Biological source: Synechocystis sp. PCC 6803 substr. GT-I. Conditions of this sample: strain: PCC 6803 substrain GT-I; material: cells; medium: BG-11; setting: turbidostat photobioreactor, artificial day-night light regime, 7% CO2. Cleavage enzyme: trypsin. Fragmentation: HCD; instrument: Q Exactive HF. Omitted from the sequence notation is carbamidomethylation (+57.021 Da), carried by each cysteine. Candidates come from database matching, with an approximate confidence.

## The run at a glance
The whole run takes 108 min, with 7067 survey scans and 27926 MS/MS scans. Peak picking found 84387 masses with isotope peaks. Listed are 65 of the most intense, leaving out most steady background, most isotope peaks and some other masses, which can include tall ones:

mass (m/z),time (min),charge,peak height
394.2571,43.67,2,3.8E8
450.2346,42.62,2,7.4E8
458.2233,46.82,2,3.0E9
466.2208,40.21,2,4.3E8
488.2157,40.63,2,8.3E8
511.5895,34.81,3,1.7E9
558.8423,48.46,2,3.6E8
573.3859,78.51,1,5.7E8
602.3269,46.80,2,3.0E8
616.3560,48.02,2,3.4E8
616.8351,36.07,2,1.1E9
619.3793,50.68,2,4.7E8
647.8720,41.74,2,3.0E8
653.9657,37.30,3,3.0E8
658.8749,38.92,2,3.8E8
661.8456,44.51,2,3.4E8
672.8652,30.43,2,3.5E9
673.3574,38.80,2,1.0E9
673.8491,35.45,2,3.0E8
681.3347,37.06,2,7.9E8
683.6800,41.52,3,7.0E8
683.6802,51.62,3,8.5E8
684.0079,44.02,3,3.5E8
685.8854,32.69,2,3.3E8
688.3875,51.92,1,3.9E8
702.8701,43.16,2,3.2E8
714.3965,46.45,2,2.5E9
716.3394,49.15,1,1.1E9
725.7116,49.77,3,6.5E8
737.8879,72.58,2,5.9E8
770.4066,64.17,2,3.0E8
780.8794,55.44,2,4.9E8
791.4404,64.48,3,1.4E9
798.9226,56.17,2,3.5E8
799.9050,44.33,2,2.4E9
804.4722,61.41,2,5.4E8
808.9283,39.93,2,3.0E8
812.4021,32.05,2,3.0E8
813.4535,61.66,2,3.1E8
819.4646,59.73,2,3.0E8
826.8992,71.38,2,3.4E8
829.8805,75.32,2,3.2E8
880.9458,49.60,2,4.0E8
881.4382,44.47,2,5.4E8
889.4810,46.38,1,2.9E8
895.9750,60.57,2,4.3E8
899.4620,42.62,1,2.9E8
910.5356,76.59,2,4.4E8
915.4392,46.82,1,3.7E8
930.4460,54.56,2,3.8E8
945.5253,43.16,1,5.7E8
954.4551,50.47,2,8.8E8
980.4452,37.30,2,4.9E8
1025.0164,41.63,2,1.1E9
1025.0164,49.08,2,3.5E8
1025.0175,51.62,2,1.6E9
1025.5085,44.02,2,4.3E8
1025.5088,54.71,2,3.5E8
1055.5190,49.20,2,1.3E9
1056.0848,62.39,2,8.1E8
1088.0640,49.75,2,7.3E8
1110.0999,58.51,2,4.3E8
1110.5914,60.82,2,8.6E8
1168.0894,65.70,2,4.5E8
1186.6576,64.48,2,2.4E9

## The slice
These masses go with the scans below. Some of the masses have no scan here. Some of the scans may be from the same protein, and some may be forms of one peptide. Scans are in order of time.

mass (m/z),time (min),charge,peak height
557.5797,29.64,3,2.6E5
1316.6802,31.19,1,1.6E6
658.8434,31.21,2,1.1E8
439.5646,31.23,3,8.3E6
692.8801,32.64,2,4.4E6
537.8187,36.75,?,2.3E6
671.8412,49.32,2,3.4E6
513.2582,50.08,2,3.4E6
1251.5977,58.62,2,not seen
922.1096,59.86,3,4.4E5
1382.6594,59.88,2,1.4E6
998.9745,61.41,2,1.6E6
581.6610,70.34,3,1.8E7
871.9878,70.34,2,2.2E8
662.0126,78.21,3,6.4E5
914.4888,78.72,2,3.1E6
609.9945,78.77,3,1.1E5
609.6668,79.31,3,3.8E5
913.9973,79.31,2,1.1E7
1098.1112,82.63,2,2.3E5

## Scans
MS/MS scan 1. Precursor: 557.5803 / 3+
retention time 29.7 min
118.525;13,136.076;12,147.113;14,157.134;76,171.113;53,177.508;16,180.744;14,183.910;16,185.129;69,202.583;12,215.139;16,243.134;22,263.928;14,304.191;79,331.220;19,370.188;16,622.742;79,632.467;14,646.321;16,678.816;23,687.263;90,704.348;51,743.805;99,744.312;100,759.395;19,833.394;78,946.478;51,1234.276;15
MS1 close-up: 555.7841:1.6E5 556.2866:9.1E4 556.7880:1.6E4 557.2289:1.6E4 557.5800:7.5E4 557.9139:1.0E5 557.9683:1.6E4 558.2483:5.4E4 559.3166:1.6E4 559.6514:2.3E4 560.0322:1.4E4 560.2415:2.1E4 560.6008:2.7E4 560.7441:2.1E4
Assignment: ALLEACEYCDDRR
Chance of being right: 0.90
Source protein: Nitrate import ATP-binding protein NrtC (nrtC, P73450)
Peak annotations: 331.22 y2, 622.74 y9 2+, 687.26 y10 2+, 743.81 y11 2+, 185.13 b2, 157.13 a2, 215.14 internal LE-CO, 243.13 internal LE, 136.08 immonium Y, 744.31 y11 2+ M+1

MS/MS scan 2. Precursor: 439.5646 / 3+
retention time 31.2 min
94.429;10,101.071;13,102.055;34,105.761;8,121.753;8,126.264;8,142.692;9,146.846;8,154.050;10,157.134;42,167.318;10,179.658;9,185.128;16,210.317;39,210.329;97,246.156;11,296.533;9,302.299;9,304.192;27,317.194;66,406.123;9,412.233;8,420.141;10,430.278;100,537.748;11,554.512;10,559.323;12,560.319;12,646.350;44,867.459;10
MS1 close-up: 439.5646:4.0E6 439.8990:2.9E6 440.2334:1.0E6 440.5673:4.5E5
Assignment: ALQESAASELAAR
Chance of being right: 0.99
Source protein: ATP synthase gamma chain (atpG, P17253)
Peak annotations: 246.16 y2, 317.19 y3, 430.28 y4, 559.32 y5, 646.35 y6, 185.13 b2, 157.13 a2, 101.07 immonium Q, 102.06 immonium E

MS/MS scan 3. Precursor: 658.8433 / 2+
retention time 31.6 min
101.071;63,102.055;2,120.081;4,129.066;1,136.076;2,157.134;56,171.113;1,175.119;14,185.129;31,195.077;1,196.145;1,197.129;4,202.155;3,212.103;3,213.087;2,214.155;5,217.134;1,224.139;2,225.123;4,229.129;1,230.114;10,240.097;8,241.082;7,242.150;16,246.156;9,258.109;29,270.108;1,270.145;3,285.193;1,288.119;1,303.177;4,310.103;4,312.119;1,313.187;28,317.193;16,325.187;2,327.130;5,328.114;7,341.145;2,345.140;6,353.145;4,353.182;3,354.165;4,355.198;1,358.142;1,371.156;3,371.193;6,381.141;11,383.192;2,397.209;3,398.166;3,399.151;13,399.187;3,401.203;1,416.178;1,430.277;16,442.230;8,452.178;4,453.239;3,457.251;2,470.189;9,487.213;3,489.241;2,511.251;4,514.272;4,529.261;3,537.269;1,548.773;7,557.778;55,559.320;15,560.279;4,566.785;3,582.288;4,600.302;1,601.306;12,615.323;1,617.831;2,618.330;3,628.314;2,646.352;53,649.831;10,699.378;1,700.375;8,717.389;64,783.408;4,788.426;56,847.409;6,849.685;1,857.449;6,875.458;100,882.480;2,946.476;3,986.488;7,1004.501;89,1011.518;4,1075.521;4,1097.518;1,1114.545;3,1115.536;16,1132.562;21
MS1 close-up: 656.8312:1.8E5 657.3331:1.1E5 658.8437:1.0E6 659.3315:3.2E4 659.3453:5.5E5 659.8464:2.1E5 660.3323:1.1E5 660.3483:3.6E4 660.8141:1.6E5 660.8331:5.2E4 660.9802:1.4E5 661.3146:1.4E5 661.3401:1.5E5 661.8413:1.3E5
Same neutral mass as scan 2, at another charge and at about the same time. The peaks in common include scan 2's b2, y2, y3, y4, y5 and y6.
Assignment: ALQESAASELAAR
Chance of being right: 0.99
Source protein: ATP synthase gamma chain (atpG, P17253)
Peak annotations: 175.12 y1, 246.16 y2, 317.19 y3, 430.28 y4, 559.32 y5, 646.35 y6, 717.39 y7, 788.43 y8, 875.46 y9, 1004.50 y10, 1132.56 y11, 566.79 y11 2+, 185.13 b2, 313.19 b3, 442.23 b4, 529.26 b5, 600.30 b6, 229.13 y2-NH3, 699.38 y7-H2O, 857.45 y9-H2O, 986.49 y10-H2O, 1114.55 y11-H2O, 1115.54 y11-NH3, 557.78 y11-H2O 2+, 511.25 b5-H2O, 582.29 b6-H2O, 157.13 a2, 285.19 a3, 212.10 internal SAA-H2O, 230.11 internal SAA, 240.10 internal QE-H2O, 258.11 internal QE, 270.11 internal ESA-H2O, 288.12 internal ESA, 327.13 internal QES-H2O, 345.14 internal QES, 401.20 internal ASEL, 416.18 internal QESA, 101.07 immonium Q, 102.06 immonium E
Probable second peptide in the scan: QLEVM[Oxidation]VSGPGAGR [z=2] - 242.15 b2, 303.18 y3, 371.19 b3, 457.25 y5, 514.27 y6, 601.31 y7, 700.38 y8, 847.41 y9, 946.48 y10, 1075.52 y11

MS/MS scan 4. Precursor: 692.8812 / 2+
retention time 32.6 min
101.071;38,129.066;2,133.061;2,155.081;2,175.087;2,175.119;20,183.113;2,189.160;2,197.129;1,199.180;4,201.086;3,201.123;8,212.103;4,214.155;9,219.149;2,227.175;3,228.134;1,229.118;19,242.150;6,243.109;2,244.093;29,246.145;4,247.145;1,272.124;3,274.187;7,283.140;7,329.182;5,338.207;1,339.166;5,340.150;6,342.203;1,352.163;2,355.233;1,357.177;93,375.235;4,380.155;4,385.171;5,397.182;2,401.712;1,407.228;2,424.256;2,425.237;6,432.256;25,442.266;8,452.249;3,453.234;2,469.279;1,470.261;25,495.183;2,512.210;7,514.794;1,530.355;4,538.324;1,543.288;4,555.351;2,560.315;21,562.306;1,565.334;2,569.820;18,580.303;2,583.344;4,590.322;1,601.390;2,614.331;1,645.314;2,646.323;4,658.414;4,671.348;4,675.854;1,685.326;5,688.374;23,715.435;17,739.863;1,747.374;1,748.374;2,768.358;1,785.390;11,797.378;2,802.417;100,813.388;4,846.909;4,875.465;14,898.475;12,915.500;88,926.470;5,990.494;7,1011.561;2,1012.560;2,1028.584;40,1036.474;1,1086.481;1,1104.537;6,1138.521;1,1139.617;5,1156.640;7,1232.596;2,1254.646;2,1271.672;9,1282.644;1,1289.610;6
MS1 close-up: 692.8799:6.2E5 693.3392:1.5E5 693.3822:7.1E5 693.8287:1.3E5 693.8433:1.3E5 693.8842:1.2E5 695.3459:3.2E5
Assignment: IDQLLNQQGTVR
Chance of being right: 0.99
Source protein: Succinate dehydrogenase flavoprotein subunit (frdA, P73479)
Peak annotations: 175.12 y1, 274.19 y2, 375.24 y3, 432.26 y4, 560.32 y5, 688.37 y6, 802.42 y7, 401.71 y7 2+, 915.50 y8, 1028.58 y9, 514.79 y9 2+, 1156.64 y10, 1271.67 y11, 229.12 b2, 357.18 b3, 470.26 b4, 583.34 b5, 543.29 y5-NH3, 671.35 y6-NH3, 785.39 y7-NH3, 898.48 y8-NH3, 1011.56 y9-NH3, 1139.62 y10-NH3, 569.82 y10-H2O 2+, 1254.65 y11-NH3, 339.17 b3-H2O, 340.15 b3-NH3, 452.25 b4-H2O, 453.23 b4-NH3, 565.33 b5-H2O, 201.12 a2, 329.18 a3, 442.27 a4, 555.35 a5, 199.18 internal LL-CO, 214.16 internal QL-CO, 227.18 internal LL, 228.13 internal LN, 242.15 internal QL, 243.11 internal NQ, 244.09 internal DQ, 355.23 internal QLL, 469.28 internal QLLN, 101.07 immonium Q, 1012.56 y9-NH3 M+1

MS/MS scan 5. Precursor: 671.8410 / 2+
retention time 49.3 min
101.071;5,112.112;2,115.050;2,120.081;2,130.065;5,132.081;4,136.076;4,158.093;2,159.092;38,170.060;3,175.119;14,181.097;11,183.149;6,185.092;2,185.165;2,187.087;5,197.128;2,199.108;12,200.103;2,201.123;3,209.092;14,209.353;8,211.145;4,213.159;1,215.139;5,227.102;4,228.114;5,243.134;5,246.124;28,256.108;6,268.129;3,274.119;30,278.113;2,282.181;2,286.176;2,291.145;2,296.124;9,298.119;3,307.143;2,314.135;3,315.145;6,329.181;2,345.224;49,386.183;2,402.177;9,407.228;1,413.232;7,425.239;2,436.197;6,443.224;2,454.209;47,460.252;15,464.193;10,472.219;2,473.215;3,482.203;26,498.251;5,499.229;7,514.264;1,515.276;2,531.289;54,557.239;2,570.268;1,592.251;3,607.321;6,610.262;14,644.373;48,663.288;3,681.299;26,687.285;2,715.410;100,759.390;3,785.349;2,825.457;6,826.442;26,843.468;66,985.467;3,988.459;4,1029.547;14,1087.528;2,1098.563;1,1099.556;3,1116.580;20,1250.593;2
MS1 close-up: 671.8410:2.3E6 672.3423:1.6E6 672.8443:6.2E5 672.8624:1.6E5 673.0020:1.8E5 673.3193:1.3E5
Assignment: EPSWQAIADGIR
Chance of being right: 0.99
Source protein: Nitrate import ATP-binding protein NrtC (nrtC, P73450)
Peak annotations: 175.12 y1, 345.22 y3, 460.25 y4, 531.29 y5, 644.37 y6, 715.41 y7, 843.47 y8, 1029.55 y9, 515.28 y9 2+, 1116.58 y10, 607.32 y11 2+, 227.10 b2, 314.14 b3, 158.09 y1-NH3, 443.22 y4-NH3, 514.26 y5-NH3, 825.46 y8-H2O, 826.44 y8-NH3, 413.23 y8-H2O 2+, 1098.56 y10-H2O, 1099.56 y10-NH3, 209.09 b2-H2O, 296.12 b3-H2O, 482.20 b4-H2O, 610.26 b5-H2O, 681.30 b6-H2O, 199.11 a2, 185.09 internal PS, 200.10 internal QA, 246.12 internal SW-CO, 256.11 internal SW-H2O, 274.12 internal SW, 315.15 internal WQ, 386.18 internal WQA, 402.18 internal SWQ, 473.22 internal SWQA, 499.23 internal PSWQ, 570.27 internal PSWQA, 101.07 immonium Q, 159.09 immonium W

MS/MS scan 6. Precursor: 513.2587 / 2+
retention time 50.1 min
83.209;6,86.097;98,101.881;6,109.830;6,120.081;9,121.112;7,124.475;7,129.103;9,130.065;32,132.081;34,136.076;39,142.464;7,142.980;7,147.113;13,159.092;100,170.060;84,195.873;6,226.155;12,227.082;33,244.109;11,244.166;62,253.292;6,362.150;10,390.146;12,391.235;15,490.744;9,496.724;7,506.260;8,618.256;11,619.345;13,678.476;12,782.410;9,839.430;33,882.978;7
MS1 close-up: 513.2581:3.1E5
Assignment: WGYIDFPK
Chance of being right: 0.99
Source protein: Nitrate import ATP-binding protein NrtC (nrtC, P73450)
Peak annotations: 147.11 y1, 244.17 y2, 391.24 y3, 506.26 y4, 619.35 y5, 782.41 y6, 839.43 y7, 244.11 b2, 129.10 y1-H2O, 226.16 y2-H2O, 86.10 immonium L/I, 120.08 immonium F, 136.08 immonium Y, 159.09 immonium W

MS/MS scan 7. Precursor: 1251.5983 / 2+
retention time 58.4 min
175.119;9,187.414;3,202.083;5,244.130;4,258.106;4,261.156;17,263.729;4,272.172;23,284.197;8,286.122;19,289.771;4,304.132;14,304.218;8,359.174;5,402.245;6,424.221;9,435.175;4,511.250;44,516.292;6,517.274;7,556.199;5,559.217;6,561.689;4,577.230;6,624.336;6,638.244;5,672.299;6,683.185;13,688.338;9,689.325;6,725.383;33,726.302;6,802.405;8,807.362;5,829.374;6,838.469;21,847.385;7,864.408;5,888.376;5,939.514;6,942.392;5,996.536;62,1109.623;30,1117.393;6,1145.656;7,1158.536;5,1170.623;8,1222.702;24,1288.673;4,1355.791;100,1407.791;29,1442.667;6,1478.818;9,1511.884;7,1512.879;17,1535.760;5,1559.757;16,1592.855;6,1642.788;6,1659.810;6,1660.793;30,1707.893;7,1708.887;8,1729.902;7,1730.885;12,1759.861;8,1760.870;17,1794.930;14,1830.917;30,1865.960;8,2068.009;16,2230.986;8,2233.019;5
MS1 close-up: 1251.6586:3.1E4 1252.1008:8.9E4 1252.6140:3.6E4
Assignment: MTAMSN[Deamidated]ASDNAGQLIGTLTLSYNK
Chance of being right: 0.90
Source protein: ATP synthase gamma chain (atpG, P17253)
Peak annotations: 261.16 y2, 424.22 y3, 511.25 y4, 624.34 y5, 725.38 y6, 838.47 y7, 939.51 y8, 996.54 y9, 1109.62 y10, 1222.70 y11, 1407.79 y13, 1478.82 y14, 1592.86 y15, 1707.89 y16, 1794.93 y17, 1865.96 y18, 2068.01 y20, 304.13 b3, 435.18 b4, 244.13 y2-NH3, 286.12 b3-H2O, 284.20 internal LIG, 1708.89 y16 M+1

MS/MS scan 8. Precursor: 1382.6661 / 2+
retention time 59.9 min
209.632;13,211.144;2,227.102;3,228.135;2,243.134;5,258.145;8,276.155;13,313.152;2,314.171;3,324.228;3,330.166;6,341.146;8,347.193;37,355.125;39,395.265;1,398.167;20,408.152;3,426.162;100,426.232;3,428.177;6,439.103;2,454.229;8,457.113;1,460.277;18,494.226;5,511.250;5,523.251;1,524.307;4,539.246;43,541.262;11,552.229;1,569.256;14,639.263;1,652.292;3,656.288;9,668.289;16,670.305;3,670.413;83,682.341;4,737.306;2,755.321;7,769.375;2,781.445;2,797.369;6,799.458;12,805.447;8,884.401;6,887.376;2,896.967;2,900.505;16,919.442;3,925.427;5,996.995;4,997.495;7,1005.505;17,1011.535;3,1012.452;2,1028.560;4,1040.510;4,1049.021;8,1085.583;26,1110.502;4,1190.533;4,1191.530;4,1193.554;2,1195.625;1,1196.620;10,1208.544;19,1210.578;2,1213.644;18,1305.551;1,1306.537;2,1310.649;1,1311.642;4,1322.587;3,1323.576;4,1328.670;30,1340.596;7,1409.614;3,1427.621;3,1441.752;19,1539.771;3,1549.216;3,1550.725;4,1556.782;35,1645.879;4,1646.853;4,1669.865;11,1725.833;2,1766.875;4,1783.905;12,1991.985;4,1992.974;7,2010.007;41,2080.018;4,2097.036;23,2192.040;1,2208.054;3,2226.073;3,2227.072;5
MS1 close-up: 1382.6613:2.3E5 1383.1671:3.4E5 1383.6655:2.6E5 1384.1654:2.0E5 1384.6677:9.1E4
Assignment: [Gln->pyro-Glu]-QENALESPENLDLDQGQTEPLLAEK
Chance of being right: 0.99
Source protein: Sll0518 protein (sll0518, Q55466)
Peak annotations: 276.16 y2, 347.19 y3, 460.28 y4, 670.41 y6, 799.46 y7, 900.51 y8, 1028.56 y9, 1085.58 y10, 1213.64 y11, 1328.67 y12, 1441.75 y13, 1556.78 y14, 1669.87 y15, 1783.91 y16, 2010.01 y18, 1005.51 y18 2+, 2097.04 y19, 1049.02 y19 2+, 2226.07 y20, 355.13 b3, 426.16 b4, 539.25 b5, 668.29 b6, 755.32 b7, 1208.54 b11, 1323.58 b12, 258.15 y2-H2O, 330.17 y3-NH3, 781.45 y7-H2O, 1011.54 y9-NH3, 1195.63 y11-H2O, 1196.62 y11-NH3, 1310.65 y12-H2O, 1311.64 y12-NH3, 1766.88 y16-NH3, 1991.99 y18-H2O, 1992.97 y18-NH3, 997.00 y18-NH3 2+, 2080.02 y19-NH3, 1040.51 y19-NH3 2+, 2208.05 y20-H2O, 408.15 b4-H2O, 737.31 b7-H2O, 1190.53 b11-H2O, 1305.55 b12-H2O, 1306.54 b12-NH3, 398.17 a4, 511.25 a5, 211.14 internal PL, 227.10 internal PE, 228.14 internal NL, 243.13 internal LE, 314.17 internal ALE, 324.23 internal PLL, 341.15 internal PEN, 395.27 internal PLLA, 428.18 internal SPEN, 454.23 internal PENL, 524.31 internal PLLAE, 569.26 internal PENLD, 682.34 internal PENLDL, 997.50 y18-NH3 2+ M+1, 1191.53 b11-H2O M+1, 2227.07 y20 M+1

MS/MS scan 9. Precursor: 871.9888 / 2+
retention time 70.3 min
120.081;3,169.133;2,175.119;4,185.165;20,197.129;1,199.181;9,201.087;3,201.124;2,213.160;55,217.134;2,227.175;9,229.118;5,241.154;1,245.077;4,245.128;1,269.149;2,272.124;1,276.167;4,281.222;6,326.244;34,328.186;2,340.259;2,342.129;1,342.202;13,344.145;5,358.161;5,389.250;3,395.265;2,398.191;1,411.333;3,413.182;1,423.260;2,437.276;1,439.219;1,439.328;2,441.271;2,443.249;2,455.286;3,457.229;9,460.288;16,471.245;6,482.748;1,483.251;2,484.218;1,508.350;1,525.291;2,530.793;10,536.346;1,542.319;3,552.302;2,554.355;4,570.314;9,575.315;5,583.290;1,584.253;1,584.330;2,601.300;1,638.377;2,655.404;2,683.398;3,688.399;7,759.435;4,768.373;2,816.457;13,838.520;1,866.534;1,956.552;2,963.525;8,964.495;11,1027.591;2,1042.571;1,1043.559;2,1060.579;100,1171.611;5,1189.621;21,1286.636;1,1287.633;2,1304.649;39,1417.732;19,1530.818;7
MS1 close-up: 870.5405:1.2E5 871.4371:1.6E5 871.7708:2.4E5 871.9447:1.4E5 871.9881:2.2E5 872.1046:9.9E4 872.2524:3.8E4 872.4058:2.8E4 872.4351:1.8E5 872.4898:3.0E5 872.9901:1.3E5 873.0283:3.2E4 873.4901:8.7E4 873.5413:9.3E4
Assignment: VLLLDEPFGALDALTR
Chance of being right: 0.99
Source protein: Nitrate import ATP-binding protein NrtC (nrtC, P73450)
Peak annotations: 175.12 y1, 276.17 y2, 389.25 y3, 460.29 y4, 575.32 y5, 688.40 y6, 759.44 y7, 816.46 y8, 963.53 y9, 1060.58 y10, 530.79 y10 2+, 1189.62 y11, 1304.65 y12, 1417.73 y13, 1530.82 y14, 213.16 b2, 326.24 b3, 439.33 b4, 554.36 b5, 683.40 b6, 1042.57 y10-H2O, 1043.56 y10-NH3, 1171.61 y11-H2O, 1286.64 y12-H2O, 1287.63 y12-NH3, 536.35 b5-H2O, 185.17 a2, 411.33 a4, 655.40 a6, 199.18 internal LL-CO, 201.12 internal LD-CO, 217.13 internal PF-CO, 227.18 internal LL, 229.12 internal LD, 245.08 internal DE, 245.13 internal PF, 340.26 internal LLL, 342.13 internal DEP, 342.20 internal LLD, 358.16 internal LDE, 455.29 internal LLLD, 471.25 internal LLDE, 601.30 internal PFGALD, 120.08 immonium F

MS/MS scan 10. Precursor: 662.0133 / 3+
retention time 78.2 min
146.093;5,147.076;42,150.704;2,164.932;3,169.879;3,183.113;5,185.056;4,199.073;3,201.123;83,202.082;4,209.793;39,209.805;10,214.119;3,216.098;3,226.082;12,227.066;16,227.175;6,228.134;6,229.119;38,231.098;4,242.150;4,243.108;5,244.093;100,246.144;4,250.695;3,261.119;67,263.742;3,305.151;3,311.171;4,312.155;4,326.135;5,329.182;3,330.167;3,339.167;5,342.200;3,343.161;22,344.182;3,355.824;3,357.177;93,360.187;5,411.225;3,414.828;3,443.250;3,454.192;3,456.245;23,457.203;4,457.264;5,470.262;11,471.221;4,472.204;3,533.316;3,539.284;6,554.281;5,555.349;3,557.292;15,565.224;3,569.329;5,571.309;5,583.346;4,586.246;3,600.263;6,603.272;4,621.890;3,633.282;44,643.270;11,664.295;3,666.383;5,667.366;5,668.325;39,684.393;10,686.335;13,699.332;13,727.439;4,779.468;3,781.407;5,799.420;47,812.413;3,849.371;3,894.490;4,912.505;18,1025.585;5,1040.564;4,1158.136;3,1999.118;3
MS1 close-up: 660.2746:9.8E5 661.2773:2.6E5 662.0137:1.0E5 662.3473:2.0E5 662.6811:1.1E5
Assignment: DIQVTEILIDQIDQVNQ
Chance of being right: 0.99
Source protein: Nitrate import ATP-binding protein NrtC (nrtC, P73450)
Peak annotations: 147.08 y1, 261.12 y2, 360.19 y3, 603.27 y5, 229.12 b2, 357.18 b3, 456.25 b4, 557.29 b5, 686.34 b6, 799.42 b7, 912.51 b8, 1025.59 b9, 243.11 y2-H2O, 244.09 y2-NH3, 343.16 y3-NH3, 471.22 y4-NH3, 586.25 y5-NH3, 699.33 y6-NH3, 339.17 b3-H2O, 539.28 b5-H2O, 668.33 b6-H2O, 781.41 b7-H2O, 894.49 b8-H2O, 201.12 a2, 329.18 a3, 214.12 internal VN, 227.18 internal IL, 228.13 internal QV, 231.10 internal TE, 242.15 internal IQ, 312.16 internal VTE-H2O, 330.17 internal VTE, 342.20 internal LID, 344.18 internal TEI, 443.25 internal VTEI, 457.20 internal DQVN, 457.26 internal TEIL, 470.26 internal LIDQ, 472.20 internal DQID

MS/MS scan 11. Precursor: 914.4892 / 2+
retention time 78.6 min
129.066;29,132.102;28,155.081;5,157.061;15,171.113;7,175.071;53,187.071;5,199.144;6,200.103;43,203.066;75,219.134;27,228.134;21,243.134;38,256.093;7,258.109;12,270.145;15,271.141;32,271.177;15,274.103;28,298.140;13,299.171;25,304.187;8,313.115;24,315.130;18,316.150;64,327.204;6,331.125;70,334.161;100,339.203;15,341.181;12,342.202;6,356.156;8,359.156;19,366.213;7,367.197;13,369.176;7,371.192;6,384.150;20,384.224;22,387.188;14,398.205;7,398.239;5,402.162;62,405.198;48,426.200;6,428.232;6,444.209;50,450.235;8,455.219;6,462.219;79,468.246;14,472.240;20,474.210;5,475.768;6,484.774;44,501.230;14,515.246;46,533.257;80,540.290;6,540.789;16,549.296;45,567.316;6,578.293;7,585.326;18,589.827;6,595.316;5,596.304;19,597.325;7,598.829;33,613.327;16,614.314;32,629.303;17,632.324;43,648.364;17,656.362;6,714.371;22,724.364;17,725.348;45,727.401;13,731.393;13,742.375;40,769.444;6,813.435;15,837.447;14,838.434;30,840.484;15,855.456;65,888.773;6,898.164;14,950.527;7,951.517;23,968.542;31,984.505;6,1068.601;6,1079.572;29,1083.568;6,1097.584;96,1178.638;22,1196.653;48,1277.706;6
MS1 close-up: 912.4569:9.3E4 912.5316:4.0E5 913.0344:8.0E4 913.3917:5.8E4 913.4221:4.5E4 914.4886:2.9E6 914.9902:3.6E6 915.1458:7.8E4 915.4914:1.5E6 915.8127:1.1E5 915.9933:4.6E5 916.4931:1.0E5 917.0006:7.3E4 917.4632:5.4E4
Assignment: QAAITQELLEVVAGAN[Deamidated]SL
Chance of being right: 0.99
Source protein: ATP synthase gamma chain (atpG, P17253)
Peak annotations: 132.10 y1, 219.13 y2, 334.16 y3, 405.20 y4, 462.22 y5, 533.26 y6, 632.32 y7, 731.39 y8, 200.10 b2, 271.14 b3, 384.22 b4, 613.33 b6, 742.38 b7, 855.46 b8, 968.54 b9, 1097.58 b10, 1196.65 b11, 316.15 y3-H2O, 387.19 y4-H2O, 444.21 y5-H2O, 515.25 y6-H2O, 614.31 y7-H2O, 714.37 y8-NH3, 1068.60 y11-H2O, 366.21 b4-H2O, 367.20 b4-NH3, 468.25 b5-NH3, 595.32 b6-H2O, 596.30 b6-NH3, 724.36 b7-H2O, 725.35 b7-NH3, 837.45 b8-H2O, 838.43 b8-NH3, 950.53 b9-H2O, 951.52 b9-NH3, 1079.57 b10-H2O, 1178.64 b11-H2O, 1277.71 b12-H2O, 129.07 internal AG, 171.11 internal VA, 175.07 internal N[Deamidated]S-CO, 187.07 internal AN[Deamidated], 199.14 internal VV, 203.07 internal N[Deamidated]S, 228.13 internal VAG, 243.13 internal EL, 256.09 internal AN[Deamidated]S-H2O, 258.11 internal QE, 274.10 internal AN[Deamidated]S, 299.17 internal VAGA, 315.13 internal AGAN[Deamidated], 327.20 internal VVAG, 331.13 internal GAN[Deamidated]S, 342.20 internal LEV, 359.16 internal TQE, 371.19 internal QEL, 472.24 internal ITQE

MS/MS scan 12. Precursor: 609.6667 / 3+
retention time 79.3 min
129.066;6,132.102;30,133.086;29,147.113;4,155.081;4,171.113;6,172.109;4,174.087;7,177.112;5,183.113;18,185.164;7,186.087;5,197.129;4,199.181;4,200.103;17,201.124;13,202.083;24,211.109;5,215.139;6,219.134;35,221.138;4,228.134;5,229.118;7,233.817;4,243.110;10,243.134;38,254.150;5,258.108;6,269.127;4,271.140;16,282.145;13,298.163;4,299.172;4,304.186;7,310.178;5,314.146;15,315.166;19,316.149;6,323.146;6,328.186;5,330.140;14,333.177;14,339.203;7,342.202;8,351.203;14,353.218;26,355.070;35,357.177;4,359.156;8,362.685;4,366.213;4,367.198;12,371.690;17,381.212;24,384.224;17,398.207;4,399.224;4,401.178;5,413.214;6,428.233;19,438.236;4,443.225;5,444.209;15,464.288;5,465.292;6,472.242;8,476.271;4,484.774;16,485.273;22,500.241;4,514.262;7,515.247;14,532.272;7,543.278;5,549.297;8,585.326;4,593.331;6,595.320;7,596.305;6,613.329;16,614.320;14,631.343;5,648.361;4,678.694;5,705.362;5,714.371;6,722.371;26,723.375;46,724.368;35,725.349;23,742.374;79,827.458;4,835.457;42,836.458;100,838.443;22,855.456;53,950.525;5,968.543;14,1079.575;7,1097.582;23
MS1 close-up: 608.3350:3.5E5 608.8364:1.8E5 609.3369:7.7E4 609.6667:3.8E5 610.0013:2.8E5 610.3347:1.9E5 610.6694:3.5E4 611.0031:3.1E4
Relative to scan 11, this peptide measures about 0.99 Da lighter. Recurring here: scan 11's b4, b6, b7, b8, b9, b10, y1 and y2. Shifted by that mass: that scan's y3 to 333.18, y6 to 532.27, y7 to 631.34.
Assignment: QAAITQELLEVVAGANSL
Chance of being right: 0.99
Source protein: ATP synthase gamma chain (atpG, P17253)
Peak annotations: 132.10 y1, 219.13 y2, 333.18 y3, 532.27 y6, 631.34 y7, 200.10 b2, 271.14 b3, 384.22 b4, 485.27 b5, 613.33 b6, 742.37 b7, 855.46 b8, 968.54 b9, 1097.58 b10, 201.12 y2-H2O, 315.17 y3-H2O, 316.15 y3-NH3, 443.23 y5-H2O, 444.21 y5-NH3, 514.26 y6-H2O, 515.25 y6-NH3, 614.32 y7-NH3, 366.21 b4-H2O, 367.20 b4-NH3, 595.32 b6-H2O, 596.31 b6-NH3, 724.37 b7-H2O, 725.35 b7-NH3, 950.53 b9-H2O, 1079.58 b10-H2O, 172.11 a2, 827.46 a8, 129.07 internal AG, 171.11 internal VA, 174.09 internal NS-CO, 186.09 internal AN, 197.13 internal IT-H2O, 202.08 internal NS, 211.11 internal EV-H2O, 215.14 internal IT, 228.13 internal VAG, 229.12 internal EV, 243.11 internal GAN, 243.13 internal EL, 258.11 internal QE, 299.17 internal VAGA, 310.18 internal EVV-H2O, 314.15 internal AGAN, 328.19 internal EVV, 330.14 internal GANS, 342.20 internal LEV, 359.16 internal TQE, 399.22 internal EVVA, 472.24 internal ITQE

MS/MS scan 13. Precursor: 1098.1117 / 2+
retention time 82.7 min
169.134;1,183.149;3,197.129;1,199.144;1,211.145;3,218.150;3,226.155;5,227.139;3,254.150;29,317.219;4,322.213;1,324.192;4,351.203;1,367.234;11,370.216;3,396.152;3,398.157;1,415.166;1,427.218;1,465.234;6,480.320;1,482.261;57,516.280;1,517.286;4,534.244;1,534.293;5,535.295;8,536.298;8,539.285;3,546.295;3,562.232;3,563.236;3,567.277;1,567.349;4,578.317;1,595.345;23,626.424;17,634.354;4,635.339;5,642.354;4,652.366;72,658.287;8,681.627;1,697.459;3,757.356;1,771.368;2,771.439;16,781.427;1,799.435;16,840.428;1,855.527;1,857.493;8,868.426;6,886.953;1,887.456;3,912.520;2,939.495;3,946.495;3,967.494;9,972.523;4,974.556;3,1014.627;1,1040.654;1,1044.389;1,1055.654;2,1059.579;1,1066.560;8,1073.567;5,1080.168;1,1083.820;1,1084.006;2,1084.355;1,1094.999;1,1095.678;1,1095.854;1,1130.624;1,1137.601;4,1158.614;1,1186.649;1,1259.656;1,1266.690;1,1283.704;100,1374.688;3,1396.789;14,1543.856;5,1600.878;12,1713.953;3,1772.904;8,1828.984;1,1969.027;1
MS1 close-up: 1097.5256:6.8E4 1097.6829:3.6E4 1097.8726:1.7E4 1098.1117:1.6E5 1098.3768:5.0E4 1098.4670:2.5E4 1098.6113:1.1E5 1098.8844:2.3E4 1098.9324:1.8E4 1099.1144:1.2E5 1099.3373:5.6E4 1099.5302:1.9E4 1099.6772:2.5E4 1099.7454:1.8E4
Assignment: [Delta:H(2)C(2)]-INLDLGFIPLTDCAPLVVAK
Chance of being right: 0.85
Source protein: Nitrate import ATP-binding protein NrtC (nrtC, P73450)
Peak annotations: 218.15 y2, 317.22 y3, 626.42 y6, 697.46 y7, 857.49 y8, 972.52 y9, 1073.57 y10, 1186.65 y11, 1283.70 y12, 642.35 y12 2+, 1396.79 y13, 1543.86 y14, 1600.88 y15, 1713.95 y16, 1828.98 y17, 254.15 b2, 367.23 b3, 482.26 b4, 595.35 b5, 652.37 b6, 799.44 b7, 912.52 b8, 465.23 b4-NH3, 578.32 b5-NH3, 634.35 b6-H2O, 635.34 b6-NH3, 781.43 b7-H2O, 226.16 a2, 567.35 a5, 771.44 a7, 183.15 internal IP-CO, 199.14 internal VV, 211.15 internal IP, 427.22 internal PLTD, 480.32 internal PLVVA, 658.29 internal PLTDCA

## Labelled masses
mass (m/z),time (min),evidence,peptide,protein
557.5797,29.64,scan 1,ALLEACEYCDDRR,nrtC
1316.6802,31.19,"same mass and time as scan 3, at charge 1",ALQESAASELAAR,atpG
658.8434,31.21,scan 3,ALQESAASELAAR,atpG
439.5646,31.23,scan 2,ALQESAASELAAR,atpG
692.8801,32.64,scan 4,IDQLLNQQGTVR,frdA
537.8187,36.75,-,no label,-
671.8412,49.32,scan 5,EPSWQAIADGIR,nrtC
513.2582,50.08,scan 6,WGYIDFPK,nrtC
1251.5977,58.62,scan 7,MTAMSN[Deamidated]ASDNAGQLIGTLTLSYNK,atpG
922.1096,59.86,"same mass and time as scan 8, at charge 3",[Gln->pyro-Glu]-QENALESPENLDLDQGQTEPLLAEK,Sll0518 protein (Q55466)
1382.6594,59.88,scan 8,[Gln->pyro-Glu]-QENALESPENLDLDQGQTEPLLAEK,Sll0518 protein (Q55466)
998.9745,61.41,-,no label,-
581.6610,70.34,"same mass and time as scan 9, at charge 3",VLLLDEPFGALDALTR,nrtC
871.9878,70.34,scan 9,VLLLDEPFGALDALTR,nrtC
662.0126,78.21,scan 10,DIQVTEILIDQIDQVNQ,nrtC
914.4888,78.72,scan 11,QAAITQELLEVVAGAN[Deamidated]SL,atpG
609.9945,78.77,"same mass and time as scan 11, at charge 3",QAAITQELLEVVAGAN[Deamidated]SL,atpG
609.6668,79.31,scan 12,QAAITQELLEVVAGANSL,atpG
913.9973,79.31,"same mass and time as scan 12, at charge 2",QAAITQELLEVVAGANSL,atpG
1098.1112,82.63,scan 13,[Delta:H(2)C(2)]-INLDLGFIPLTDCAPLVVAK,nrtC

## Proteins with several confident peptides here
- Scans 1, 5, 6, 9, 10 and 13: 6 peptides of Nitrate import ATP-binding protein NrtC (nrtC, P73450). These scans cover residues 159-174, 281-300, 318-329, 506-518, 588-595 and 654-670 of its 670 residues.
- Scans 2, 3, 7, 11 and 12: 3 peptides of ATP synthase gamma chain (atpG, P17253). These scans cover residues 258-294 and 297-314 of its 314 residues.